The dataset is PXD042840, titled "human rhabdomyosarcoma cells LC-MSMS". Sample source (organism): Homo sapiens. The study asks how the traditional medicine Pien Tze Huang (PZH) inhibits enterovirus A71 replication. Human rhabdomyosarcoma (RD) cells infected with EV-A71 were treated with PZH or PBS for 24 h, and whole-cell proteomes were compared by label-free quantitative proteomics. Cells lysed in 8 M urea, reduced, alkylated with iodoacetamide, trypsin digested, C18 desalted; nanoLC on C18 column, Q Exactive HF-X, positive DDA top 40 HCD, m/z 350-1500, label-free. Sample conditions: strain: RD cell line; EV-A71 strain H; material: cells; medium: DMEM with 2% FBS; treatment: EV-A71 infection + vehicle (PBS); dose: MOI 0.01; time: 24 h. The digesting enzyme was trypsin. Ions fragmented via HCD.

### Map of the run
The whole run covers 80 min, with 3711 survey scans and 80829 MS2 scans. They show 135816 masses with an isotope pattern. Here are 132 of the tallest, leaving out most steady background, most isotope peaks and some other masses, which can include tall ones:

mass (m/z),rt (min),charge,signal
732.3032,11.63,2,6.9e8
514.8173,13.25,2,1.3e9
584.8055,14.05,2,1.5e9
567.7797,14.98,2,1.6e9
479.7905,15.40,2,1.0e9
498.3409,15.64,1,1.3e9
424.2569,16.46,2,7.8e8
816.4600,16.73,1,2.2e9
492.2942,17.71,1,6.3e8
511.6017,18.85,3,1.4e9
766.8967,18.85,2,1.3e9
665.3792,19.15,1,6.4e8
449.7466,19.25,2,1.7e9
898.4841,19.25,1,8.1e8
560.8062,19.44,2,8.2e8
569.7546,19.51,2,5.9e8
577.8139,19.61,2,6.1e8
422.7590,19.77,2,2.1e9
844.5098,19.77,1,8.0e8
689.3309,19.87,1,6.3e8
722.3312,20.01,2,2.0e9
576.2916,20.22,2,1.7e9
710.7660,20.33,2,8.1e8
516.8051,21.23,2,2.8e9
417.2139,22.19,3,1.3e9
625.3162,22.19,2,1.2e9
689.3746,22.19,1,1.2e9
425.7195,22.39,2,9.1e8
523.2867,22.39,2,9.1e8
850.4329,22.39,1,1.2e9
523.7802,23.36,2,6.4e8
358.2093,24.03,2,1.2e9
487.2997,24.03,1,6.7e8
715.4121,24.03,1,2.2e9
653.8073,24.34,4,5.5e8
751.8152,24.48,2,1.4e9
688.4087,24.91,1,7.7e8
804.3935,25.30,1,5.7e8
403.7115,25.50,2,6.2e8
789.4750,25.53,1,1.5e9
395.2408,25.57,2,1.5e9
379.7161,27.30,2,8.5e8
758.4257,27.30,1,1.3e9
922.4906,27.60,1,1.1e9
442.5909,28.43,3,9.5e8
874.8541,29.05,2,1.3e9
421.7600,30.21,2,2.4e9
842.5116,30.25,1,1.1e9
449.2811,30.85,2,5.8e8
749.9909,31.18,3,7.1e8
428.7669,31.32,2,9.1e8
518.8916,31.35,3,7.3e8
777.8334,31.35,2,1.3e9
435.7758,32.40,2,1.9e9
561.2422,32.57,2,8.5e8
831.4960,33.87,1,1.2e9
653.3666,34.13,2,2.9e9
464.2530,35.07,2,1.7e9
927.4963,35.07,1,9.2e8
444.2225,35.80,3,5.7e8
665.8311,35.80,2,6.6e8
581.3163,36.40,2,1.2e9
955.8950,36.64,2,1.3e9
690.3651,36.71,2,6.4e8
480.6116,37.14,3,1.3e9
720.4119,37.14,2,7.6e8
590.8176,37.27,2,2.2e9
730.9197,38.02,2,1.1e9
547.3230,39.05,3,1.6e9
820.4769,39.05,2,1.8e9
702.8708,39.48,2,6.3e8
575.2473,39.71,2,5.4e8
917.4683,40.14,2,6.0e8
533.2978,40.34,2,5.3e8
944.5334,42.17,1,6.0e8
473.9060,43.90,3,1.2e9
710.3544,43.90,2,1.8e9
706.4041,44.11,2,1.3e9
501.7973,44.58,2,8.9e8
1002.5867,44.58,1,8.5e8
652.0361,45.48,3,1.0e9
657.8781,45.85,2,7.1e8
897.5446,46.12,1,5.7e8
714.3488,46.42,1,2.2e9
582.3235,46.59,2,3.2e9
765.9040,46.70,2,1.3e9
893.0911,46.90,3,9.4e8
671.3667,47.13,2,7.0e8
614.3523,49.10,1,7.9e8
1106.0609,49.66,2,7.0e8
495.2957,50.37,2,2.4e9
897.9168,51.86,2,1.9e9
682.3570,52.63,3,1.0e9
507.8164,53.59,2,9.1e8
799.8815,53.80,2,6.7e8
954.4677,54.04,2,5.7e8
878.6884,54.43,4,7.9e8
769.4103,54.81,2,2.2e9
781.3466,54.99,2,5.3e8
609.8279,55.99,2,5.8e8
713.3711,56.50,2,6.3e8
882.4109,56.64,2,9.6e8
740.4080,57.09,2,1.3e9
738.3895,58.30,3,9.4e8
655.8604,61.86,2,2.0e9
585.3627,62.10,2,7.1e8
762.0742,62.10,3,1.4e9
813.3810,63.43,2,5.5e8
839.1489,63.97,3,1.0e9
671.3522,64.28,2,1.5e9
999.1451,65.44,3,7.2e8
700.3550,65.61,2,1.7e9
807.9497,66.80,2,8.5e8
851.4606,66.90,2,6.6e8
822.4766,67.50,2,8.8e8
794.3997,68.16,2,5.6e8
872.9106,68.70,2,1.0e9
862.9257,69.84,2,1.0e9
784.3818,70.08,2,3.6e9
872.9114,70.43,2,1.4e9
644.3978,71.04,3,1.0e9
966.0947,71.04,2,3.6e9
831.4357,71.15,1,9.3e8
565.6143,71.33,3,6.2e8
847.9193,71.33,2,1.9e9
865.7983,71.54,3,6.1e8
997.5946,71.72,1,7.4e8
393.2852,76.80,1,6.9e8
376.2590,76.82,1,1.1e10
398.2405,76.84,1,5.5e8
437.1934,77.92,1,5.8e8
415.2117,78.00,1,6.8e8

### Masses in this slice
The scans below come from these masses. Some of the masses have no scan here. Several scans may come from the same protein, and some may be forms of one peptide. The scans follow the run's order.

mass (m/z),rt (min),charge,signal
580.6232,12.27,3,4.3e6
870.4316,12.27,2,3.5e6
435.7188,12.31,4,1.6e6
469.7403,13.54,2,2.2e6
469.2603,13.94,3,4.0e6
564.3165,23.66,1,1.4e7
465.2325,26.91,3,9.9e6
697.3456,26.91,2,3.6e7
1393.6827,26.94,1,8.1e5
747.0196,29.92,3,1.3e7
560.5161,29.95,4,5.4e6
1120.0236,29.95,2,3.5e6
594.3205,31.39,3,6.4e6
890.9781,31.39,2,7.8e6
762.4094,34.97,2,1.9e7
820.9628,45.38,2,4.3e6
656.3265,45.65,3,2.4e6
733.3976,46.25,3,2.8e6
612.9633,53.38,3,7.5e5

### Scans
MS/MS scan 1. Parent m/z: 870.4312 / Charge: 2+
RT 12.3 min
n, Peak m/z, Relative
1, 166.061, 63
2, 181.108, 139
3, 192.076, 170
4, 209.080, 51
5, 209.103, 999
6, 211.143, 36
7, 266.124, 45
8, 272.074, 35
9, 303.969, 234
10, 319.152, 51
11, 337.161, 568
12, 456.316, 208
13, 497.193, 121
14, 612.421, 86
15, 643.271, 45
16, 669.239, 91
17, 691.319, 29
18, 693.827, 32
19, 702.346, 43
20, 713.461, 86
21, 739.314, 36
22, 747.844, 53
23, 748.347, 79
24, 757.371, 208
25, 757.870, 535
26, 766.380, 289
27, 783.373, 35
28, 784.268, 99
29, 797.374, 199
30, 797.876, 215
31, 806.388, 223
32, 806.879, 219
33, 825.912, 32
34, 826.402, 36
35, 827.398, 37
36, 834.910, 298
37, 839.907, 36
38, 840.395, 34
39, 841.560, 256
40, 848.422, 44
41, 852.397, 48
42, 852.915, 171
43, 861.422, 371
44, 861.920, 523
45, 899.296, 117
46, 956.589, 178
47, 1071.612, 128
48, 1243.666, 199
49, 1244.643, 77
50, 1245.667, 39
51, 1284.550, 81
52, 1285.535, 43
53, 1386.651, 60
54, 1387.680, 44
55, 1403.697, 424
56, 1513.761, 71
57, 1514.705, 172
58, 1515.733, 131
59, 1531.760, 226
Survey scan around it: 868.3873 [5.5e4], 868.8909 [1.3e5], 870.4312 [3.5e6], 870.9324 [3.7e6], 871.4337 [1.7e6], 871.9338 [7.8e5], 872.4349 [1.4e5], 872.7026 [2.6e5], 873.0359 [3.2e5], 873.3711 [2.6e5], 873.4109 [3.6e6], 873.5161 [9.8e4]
Best candidate: AHQC(cam)GDDDKTRPLVK
Reliability: 0.99
Fragment annotation:
209.10: b2+
337.16: b3+
757.87: y13-NH3++
861.92: prec-NH3++
1403.70: y12+
861.42: prec-H2O++
834.91: y14++
766.38: y13++
841.56: y7+
1531.76: y13+
797.88: b14++ isotope
757.37: y13-H2O++
456.32: y4+
797.37: b14++
1243.67: y11+
956.59: y8+
1514.71: y13-NH3+
181.11: a2+
1071.61: y9+
497.19: b4+
899.30: b8+
784.27: b7+
669.24: b6+
612.42: y5+
713.46: y6+
1284.55: b11+
748.35: b13++ isotope
1513.76: y13-H2O+
1386.65: y12-NH3+
747.84: b13++
319.15: b3-H2O+
266.12: internal-HQ
702.35: y12++
211.14: internal-PL
826.40: y14-NH3++
825.91: y14-H2O++
693.83: y12-NH3++

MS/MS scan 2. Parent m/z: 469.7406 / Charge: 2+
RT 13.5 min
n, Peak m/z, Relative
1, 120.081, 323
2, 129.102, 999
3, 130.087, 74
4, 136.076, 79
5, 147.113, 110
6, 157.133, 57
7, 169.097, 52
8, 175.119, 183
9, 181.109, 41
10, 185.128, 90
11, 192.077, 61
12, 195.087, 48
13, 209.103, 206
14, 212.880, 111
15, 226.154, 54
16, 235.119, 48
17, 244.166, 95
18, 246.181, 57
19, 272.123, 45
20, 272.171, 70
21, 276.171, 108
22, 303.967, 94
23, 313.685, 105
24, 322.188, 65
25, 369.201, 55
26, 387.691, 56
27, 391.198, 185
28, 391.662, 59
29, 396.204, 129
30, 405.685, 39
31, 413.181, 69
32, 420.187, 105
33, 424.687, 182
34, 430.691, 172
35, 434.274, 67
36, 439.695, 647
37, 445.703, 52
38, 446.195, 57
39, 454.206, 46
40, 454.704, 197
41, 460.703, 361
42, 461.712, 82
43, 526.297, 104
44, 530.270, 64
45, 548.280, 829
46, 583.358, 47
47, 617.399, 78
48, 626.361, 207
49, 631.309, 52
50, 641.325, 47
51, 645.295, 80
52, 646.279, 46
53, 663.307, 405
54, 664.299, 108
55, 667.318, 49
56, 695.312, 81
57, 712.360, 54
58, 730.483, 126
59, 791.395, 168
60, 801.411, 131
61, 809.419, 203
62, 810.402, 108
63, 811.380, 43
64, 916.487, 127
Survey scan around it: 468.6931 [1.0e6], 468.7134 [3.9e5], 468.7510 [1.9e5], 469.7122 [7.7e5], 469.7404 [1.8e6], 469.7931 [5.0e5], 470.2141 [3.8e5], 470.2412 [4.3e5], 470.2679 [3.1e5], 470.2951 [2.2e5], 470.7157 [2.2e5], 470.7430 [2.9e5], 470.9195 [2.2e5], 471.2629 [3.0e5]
Best candidate: FKDPNAPK and a sodium ion in place of a proton (+21.982 Da), position not fixed by the fragments
Reliability: 0.90
Fragment annotation:
129.10: y1-H2O+
663.31: y6+
120.08: imm. F
791.40: y7+
396.20: y7++
147.11: y1+
276.17: b2+
526.30: y5+
244.17: y2+
695.31: b6+
645.30: y6-H2O+
130.09: y1-NH3+
413.18: b3+
387.69: y7-NH3++
226.15: y2-H2O+
667.32: a6+
646.28: y6-NH3+

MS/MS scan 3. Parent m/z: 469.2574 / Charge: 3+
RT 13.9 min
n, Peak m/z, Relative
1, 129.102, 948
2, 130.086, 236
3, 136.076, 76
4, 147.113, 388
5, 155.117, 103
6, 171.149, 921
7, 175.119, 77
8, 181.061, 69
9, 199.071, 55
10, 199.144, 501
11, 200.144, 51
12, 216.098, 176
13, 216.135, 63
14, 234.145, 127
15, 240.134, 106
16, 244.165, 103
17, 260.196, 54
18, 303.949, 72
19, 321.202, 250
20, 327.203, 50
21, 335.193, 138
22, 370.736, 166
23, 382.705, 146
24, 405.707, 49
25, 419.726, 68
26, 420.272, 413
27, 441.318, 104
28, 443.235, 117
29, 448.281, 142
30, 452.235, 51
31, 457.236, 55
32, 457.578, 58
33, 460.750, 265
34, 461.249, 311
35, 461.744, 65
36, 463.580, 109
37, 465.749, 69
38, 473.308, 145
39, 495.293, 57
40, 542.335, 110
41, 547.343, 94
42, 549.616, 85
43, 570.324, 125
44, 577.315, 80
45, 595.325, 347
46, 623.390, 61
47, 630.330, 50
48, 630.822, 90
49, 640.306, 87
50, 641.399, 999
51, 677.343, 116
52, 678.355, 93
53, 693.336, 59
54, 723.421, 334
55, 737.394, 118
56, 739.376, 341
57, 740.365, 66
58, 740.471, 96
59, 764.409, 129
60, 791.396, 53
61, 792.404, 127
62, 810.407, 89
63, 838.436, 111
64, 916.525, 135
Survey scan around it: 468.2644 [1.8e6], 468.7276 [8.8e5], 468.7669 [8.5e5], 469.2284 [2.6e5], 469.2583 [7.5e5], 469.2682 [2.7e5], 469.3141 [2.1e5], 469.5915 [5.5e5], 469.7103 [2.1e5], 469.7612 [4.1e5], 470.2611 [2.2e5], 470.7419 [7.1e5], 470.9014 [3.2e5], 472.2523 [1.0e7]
Best candidate: KQKTEDEVLTSK
Reliability: 0.90
Fragment annotation:
129.10: y1-H2O+
147.11: y1+
130.09: y1-NH3+
448.28: y4+
335.19: y3+
234.15: y2+
463.58: prec-NH3+++
240.13: b2-NH3+
547.34: y5+
630.82: y11-NH3++
216.14: y2-H2O+
630.33: b11++

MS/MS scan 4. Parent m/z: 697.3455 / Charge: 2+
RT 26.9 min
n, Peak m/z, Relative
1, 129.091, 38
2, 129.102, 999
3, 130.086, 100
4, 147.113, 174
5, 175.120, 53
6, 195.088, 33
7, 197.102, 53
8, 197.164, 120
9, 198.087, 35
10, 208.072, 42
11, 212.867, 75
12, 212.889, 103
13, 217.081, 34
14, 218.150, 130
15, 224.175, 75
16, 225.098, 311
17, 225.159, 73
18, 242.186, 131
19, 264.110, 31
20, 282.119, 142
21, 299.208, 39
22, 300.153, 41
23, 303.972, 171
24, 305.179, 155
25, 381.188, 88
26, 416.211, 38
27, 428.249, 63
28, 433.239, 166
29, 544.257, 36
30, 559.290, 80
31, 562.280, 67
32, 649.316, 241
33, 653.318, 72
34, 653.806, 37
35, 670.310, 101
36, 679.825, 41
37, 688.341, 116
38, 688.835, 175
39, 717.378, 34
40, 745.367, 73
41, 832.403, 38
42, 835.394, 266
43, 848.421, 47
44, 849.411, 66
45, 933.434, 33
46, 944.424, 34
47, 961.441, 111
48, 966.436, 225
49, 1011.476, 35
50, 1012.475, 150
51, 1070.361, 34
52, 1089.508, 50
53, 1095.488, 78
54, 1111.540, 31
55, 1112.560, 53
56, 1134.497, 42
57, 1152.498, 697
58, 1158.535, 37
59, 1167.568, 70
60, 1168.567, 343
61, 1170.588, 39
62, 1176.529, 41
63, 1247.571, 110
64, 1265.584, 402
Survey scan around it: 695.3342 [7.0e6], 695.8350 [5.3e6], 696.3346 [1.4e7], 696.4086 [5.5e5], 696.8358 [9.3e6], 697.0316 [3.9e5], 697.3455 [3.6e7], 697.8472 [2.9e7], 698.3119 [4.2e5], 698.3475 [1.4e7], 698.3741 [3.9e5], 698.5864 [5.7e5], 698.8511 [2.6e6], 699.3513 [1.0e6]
Best candidate: KLGEMWSEQSAK
Reliability: 0.99
Fragment annotation:
129.10: y1-H2O+
1152.50: y10+
1265.58: y11+
835.39: y7+
649.32: y6+
966.44: y8+
688.84: prec-NH3++
147.11: y1+
433.24: y4+
305.18: y3+
242.19: b2+
218.15: y2+
688.34: prec-H2O++
961.44: b8+
1247.57: b11+
130.09: y1-NH3+
559.29: b5+
1095.49: y9+
224.18: b2-H2O+
225.16: b2-NH3+
745.37: b6+
562.28: y5+
428.25: b4+
1089.51: b9+
1134.50: y10-H2O+
1176.53: b10+
300.15: internal-LGE
299.21: b3+
416.21: y4-NH3+
832.40: b7+
1158.54: b10-H2O+
717.38: a6+
217.08: internal-SE
944.42: b8-NH3+

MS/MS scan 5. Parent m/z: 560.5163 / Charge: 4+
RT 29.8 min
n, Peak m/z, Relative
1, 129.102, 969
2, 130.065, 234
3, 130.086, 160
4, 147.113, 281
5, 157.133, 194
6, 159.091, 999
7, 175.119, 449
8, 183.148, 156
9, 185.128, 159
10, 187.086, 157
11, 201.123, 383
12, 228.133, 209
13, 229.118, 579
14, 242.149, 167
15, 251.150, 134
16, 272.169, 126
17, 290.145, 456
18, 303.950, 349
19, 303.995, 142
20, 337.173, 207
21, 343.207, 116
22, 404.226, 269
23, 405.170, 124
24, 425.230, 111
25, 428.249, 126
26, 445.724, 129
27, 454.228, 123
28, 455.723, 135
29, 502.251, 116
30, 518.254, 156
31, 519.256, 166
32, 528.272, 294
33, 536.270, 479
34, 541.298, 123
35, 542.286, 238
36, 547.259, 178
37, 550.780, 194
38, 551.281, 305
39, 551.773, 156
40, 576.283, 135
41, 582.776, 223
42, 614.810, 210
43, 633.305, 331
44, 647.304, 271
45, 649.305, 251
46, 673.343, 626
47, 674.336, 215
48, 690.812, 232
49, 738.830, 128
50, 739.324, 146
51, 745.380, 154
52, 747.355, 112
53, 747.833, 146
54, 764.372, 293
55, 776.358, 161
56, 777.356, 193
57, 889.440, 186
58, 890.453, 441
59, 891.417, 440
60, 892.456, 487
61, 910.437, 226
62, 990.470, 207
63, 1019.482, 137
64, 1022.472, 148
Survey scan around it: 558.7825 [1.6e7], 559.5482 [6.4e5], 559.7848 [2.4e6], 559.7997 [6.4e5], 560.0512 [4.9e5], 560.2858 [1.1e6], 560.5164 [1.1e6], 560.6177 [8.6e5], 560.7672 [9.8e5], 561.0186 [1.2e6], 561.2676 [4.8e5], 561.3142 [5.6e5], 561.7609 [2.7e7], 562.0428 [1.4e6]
Best candidate: KLGEMWNN(deam)TAADDKQPYEK
Reliability: 0.90
Other contenders: KLGEMWN(deam)NTAADDKQPYEK, 0.10
Fragment annotation (top candidate):
159.09: imm. W
129.10: y1-H2O+
536.27: y4+
633.31: y11++
147.11: y1+
647.30: y5-NH3+
690.81: y12++
582.78: y10++
889.44: y7-H2O+
547.26: y9++
130.09: y1-NH3+
518.25: y4-H2O+
745.38: b6+
1022.47: y8+
739.32: y13-NH3++
747.83: y13++
445.72: y7-NH3++
738.83: y13-H2O++
428.25: b4+
454.23: y7++

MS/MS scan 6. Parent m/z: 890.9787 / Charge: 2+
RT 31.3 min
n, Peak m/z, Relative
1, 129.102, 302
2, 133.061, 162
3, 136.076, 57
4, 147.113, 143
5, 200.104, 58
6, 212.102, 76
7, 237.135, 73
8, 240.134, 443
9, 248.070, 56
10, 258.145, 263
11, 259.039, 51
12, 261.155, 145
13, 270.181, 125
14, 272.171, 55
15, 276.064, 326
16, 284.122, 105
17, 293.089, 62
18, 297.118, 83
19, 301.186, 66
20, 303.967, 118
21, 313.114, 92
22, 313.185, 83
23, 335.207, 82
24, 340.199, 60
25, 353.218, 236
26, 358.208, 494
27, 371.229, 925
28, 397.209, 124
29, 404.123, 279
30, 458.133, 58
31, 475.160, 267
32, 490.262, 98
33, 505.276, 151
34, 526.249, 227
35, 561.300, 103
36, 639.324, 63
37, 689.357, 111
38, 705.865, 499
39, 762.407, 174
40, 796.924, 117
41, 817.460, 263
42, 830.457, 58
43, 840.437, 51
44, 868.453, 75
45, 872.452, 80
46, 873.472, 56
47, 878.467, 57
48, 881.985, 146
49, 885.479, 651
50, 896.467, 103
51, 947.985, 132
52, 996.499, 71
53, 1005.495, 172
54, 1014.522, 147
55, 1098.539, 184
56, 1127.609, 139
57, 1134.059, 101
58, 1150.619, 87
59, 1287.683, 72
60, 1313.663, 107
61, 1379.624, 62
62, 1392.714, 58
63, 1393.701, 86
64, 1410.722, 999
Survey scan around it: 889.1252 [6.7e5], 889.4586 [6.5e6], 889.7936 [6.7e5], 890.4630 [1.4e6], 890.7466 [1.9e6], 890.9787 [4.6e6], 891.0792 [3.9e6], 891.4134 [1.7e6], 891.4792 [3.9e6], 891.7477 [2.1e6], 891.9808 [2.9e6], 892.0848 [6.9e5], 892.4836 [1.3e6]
Best candidate: EKLPGELEPVQATQNK
Reliability: 0.99
Fragment annotation:
1410.72: y13+
371.23: b3+
885.48: y8+
705.87: y13++
240.13: b2-H2O+
129.10: y1-H2O+
258.15: b2+
353.22: b3-H2O+
526.25: internal-PGELE
762.41: y14++
1014.52: y9+
261.16: y2+
147.11: y1+
1127.61: y10+
397.21: internal-LPGE
689.36: y6+
1313.66: y12+
284.12: internal-PGE
561.30: y5+
896.47: b8+
490.26: y4+
1393.70: y13-NH3+
868.45: y8-NH3+
200.10: internal-QA
878.47: b8-H2O+

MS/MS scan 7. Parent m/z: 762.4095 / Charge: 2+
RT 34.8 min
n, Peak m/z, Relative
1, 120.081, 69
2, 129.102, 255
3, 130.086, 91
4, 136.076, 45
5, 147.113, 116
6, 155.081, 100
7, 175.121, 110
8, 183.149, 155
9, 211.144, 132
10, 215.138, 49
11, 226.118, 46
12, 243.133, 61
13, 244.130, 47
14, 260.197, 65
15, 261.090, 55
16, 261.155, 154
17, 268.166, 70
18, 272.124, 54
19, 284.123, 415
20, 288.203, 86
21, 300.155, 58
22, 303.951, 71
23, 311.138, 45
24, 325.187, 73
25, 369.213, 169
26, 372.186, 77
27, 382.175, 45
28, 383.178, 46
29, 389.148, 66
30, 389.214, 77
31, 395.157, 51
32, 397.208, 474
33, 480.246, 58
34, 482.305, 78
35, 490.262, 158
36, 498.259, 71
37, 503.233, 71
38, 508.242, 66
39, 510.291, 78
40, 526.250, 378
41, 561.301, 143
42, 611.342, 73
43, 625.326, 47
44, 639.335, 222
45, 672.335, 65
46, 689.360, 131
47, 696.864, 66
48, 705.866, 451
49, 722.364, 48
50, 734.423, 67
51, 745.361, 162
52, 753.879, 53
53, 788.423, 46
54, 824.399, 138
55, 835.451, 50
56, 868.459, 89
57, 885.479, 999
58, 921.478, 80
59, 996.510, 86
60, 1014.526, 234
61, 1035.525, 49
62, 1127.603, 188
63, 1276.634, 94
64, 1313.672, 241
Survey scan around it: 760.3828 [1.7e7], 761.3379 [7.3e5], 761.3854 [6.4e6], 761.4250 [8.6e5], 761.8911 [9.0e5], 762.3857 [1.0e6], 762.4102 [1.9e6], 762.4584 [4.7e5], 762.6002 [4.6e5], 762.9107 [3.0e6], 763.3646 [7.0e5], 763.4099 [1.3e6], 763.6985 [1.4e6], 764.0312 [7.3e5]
Compared with scan 6, the neutral mass is about 257.14 Da lighter. Shared peaks include that scan's y4+, y5+, y6+, y8+, y9+, y10+, y12+ and y13++. Moved by the same mass: scan 6's b8+ to 639.34 (b6+ here).
Best candidate: LPGELEPVQATQNK
Reliability: 0.99
Fragment annotation:
885.48: y8+
397.21: b4+
705.87: y13++
284.12: internal-PGE
526.25: internal-PGELE
129.10: y1-H2O+
1313.67: y12+
1014.53: y9+
639.34: b6+
1127.60: y10+
369.21: a4+
490.26: y4+
183.15: a2+
261.16: y2+
561.30: y5+
211.14: b2+
689.36: y6+
147.11: y1+
155.08: internal-PG
130.09: y1-NH3+
868.46: y8-NH3+
996.51: y9-H2O+
510.29: b5+
372.19: y3-NH3+
389.21: y3+
325.19: internal-PVQ
611.34: a6+
268.17: b3+
696.86: y13-H2O++
672.34: y6-NH3+
243.13: internal-EL
300.16: internal-GEL
835.45: b8+
215.14: internal-EL-CO
244.13: y2-NH3+
625.33: internal-PVQATQ
788.42: y7+

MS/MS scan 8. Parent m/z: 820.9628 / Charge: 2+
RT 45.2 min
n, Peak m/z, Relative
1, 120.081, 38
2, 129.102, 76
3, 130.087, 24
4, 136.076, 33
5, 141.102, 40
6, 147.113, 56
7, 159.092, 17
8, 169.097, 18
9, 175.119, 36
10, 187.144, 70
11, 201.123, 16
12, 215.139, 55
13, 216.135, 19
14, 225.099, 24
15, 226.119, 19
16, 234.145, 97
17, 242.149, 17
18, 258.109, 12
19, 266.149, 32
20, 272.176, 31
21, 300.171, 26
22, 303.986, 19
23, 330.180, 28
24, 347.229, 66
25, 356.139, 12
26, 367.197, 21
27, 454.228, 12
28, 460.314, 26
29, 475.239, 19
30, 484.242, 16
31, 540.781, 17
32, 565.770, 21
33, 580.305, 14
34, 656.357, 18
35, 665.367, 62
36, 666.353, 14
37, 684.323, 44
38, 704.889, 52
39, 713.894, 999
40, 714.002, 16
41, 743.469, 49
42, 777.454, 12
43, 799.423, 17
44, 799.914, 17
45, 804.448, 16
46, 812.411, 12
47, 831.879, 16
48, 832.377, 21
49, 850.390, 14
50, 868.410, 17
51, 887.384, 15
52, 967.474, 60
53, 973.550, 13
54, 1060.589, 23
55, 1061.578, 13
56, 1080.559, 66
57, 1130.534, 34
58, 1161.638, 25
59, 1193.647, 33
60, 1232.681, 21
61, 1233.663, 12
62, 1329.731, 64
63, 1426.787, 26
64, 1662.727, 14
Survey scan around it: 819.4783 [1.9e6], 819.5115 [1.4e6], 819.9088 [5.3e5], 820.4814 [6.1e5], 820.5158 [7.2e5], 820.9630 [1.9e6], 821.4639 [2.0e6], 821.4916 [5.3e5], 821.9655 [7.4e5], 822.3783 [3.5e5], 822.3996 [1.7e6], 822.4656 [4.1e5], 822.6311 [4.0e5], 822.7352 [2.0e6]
Best candidate: TLPPATSTEPSVILSK
Reliability: 0.99
Fragment annotation:
713.89: y14++
234.15: y2+
129.10: y1-H2O+
187.14: a2+
347.23: y3+
1329.73: y13+
665.37: y13++
147.11: y1+
215.14: b2+
704.89: y14-H2O++
743.47: y7+
141.10: internal-PA-CO
266.15: internal-PPA
460.31: y4+
1426.79: y14+
1161.64: y11+
130.09: y1-NH3+
1060.59: y10+
367.20: internal-PPAT
1232.68: y12+
216.14: y2-H2O+
169.10: internal-PA
656.36: y13-H2O++
201.12: internal-LS
973.55: y9+
454.23: internal-PPATS

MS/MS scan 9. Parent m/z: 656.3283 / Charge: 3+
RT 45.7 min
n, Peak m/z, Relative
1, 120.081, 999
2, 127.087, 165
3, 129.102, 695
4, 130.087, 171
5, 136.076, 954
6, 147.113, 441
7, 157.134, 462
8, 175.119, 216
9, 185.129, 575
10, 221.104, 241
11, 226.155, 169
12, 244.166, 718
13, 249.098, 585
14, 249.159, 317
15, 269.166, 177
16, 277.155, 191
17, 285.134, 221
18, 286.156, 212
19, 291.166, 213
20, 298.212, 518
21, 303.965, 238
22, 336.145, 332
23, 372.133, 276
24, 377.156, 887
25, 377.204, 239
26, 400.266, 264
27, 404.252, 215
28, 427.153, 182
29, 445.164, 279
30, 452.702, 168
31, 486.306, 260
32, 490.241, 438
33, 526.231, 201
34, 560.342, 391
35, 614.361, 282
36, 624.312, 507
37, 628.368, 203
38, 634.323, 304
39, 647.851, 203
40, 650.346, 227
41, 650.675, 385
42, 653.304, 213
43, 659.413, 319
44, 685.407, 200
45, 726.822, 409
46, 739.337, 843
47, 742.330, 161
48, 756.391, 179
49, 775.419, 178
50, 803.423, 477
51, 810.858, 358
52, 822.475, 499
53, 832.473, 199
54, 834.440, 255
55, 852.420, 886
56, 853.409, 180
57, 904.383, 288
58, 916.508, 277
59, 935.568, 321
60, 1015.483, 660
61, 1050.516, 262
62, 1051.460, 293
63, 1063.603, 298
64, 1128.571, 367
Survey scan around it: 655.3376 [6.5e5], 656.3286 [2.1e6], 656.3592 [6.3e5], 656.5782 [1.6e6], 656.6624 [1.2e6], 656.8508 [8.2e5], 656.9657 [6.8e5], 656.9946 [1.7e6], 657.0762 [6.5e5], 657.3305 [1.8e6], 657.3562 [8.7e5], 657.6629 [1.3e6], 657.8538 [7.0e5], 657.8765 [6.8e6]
Best candidate: RPPSAFFLFC(triox)SEHRPK
Reliability: 0.90
Fragment annotation:
120.08: imm. F
244.17: y2+
129.10: y1-H2O+
803.42: b7+
147.11: y1+
1051.46: y8+
904.38: y7+
916.51: b8+
400.27: y3+
377.20: y6++
526.23: y8++
853.41: b14-H2O++
269.17: y4++
130.09: y1-NH3+
226.16: y2-H2O+
452.70: y7++

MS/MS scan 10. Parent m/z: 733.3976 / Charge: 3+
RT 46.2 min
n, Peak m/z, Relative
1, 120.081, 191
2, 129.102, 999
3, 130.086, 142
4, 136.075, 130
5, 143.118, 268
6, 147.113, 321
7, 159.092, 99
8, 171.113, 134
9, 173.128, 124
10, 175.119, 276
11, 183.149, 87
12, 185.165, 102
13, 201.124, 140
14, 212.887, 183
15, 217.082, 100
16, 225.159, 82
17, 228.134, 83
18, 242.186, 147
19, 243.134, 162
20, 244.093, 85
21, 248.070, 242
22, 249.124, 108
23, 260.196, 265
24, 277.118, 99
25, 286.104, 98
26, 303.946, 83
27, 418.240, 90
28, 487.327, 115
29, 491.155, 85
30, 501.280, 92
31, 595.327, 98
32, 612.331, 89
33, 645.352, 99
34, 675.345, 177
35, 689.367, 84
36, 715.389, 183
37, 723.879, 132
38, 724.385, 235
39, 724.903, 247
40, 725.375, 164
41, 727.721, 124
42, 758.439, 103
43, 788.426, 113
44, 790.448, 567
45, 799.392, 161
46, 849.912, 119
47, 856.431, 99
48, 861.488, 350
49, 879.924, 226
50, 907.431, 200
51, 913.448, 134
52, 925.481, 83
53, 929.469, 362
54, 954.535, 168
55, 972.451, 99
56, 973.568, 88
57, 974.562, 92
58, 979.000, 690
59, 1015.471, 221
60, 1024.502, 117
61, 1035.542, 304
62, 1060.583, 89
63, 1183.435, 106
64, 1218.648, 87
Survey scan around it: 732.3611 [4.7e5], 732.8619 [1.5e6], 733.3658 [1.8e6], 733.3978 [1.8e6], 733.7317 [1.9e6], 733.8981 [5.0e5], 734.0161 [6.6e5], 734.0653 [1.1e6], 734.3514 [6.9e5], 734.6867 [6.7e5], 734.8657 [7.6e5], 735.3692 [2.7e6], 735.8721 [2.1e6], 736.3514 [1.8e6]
Best candidate: KLVVADREEVEQEADNILK
Reliability: 0.90
Fragment annotation:
129.10: y1-H2O+
979.00: y17++
929.47: y16++
147.11: y1+
1035.54: y18++
260.20: y2+
879.92: y15++
242.19: b2+
130.09: y1-NH3+
913.45: b16++
727.72: prec-NH3+++
487.33: y4+
856.43: b15++
225.16: b2-NH3+
Apparently also in the isolation window: SC(cam)ENLAPFNTALK (2+, m/z 732.87): b2+ 248.07, b4+ 491.16, y7+ 790.45, y8+ 861.49, y9+ 974.56

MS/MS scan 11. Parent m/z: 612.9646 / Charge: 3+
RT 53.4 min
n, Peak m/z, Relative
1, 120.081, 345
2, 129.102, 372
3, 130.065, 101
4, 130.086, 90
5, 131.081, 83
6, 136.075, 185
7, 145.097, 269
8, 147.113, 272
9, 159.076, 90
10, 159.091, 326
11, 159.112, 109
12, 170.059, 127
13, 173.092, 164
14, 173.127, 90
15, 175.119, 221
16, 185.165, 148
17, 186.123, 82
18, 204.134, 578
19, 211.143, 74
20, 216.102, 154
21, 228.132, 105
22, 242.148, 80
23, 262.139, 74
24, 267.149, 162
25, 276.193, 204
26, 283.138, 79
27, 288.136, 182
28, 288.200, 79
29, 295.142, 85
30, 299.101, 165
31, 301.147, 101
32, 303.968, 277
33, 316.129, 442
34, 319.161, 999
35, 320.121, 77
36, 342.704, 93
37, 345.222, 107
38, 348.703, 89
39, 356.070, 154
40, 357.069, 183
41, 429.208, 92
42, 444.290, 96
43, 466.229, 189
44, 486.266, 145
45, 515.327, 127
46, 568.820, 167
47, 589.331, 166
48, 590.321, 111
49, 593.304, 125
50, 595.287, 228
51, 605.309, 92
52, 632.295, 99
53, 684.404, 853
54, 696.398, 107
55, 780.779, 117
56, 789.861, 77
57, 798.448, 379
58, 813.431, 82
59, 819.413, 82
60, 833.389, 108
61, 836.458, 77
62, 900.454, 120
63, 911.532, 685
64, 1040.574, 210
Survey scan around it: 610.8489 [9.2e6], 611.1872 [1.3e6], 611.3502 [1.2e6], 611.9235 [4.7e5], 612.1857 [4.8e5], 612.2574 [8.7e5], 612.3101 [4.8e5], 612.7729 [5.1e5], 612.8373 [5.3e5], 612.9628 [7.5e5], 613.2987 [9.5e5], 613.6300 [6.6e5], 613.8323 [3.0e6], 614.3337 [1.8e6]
Best candidate: IQEYEFTDDPIDVPR
Reliability: 0.90
Fragment annotation:
120.08: imm. F
175.12: y1+
136.08: imm. Y
486.27: y4+
696.40: y6+
348.70: y6++
186.12: y3++
242.15: b2+

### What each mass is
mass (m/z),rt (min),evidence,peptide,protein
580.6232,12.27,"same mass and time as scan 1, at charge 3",AHQC(cam)GDDDKTRPLVK,TRIR
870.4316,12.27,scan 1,AHQC(cam)GDDDKTRPLVK,TRIR
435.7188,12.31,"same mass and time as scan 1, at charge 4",AHQC(cam)GDDDKTRPLVK,TRIR
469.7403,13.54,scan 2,"FKDPNAPK and a sodium ion in place of a proton (+21.982 Da), position not fixed by the fragments",HMGB1 (or a close relative)
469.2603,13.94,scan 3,KQKTEDEVLTSK,TRIR
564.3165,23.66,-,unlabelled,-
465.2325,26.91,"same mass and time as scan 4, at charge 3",KLGEMWSEQSAK,HMGB2
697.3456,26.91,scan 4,KLGEMWSEQSAK,HMGB2
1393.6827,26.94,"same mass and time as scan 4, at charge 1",KLGEMWSEQSAK,HMGB2
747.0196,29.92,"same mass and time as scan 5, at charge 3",KLGEMWNN(deam)TAADDKQPYEK (site uncertain),HMGB1
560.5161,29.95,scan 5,KLGEMWNN(deam)TAADDKQPYEK (site uncertain),HMGB1
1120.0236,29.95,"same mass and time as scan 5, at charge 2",KLGEMWNN(deam)TAADDKQPYEK (site uncertain),HMGB1
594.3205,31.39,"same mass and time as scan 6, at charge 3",EKLPGELEPVQATQNK,EIF3G
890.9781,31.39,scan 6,EKLPGELEPVQATQNK,EIF3G
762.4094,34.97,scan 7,LPGELEPVQATQNK,EIF3G
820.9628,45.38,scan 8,TLPPATSTEPSVILSK,MTDH
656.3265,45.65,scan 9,RPPSAFFLFC(triox)SEHRPK,HMGB2
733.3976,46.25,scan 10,KLVVADREEVEQEADNILK,DPH5
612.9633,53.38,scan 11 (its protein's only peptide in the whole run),IQEYEFTDDPIDVPR,TADA3 (rests on one peptide)

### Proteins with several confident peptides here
- Scans 1 and 3: 2 peptides of Telomerase RNA component interacting RNase (TRIR, Q9BQ61). These scans cover residues 135-146 and 162-176 of its 176 residues.
- Scans 2 and 5: 2 peptides of High mobility group protein B1 (HMGB1, P09429). These scans cover residues 89-96 and 128-146 of its 215 residues. 1 of the peptides could also come from a close relative.
- Scans 4 and 9: 2 peptides of High mobility group protein B2 (HMGB2, P26583). These scans cover residues 97-112 and 128-139 of its 209 residues.
- Scans 6 and 7: 2 peptides of Eukaryotic translation initiation factor 3 subunit G (EIF3G, O75821). These scans cover residues 194-209 of its 320 residues.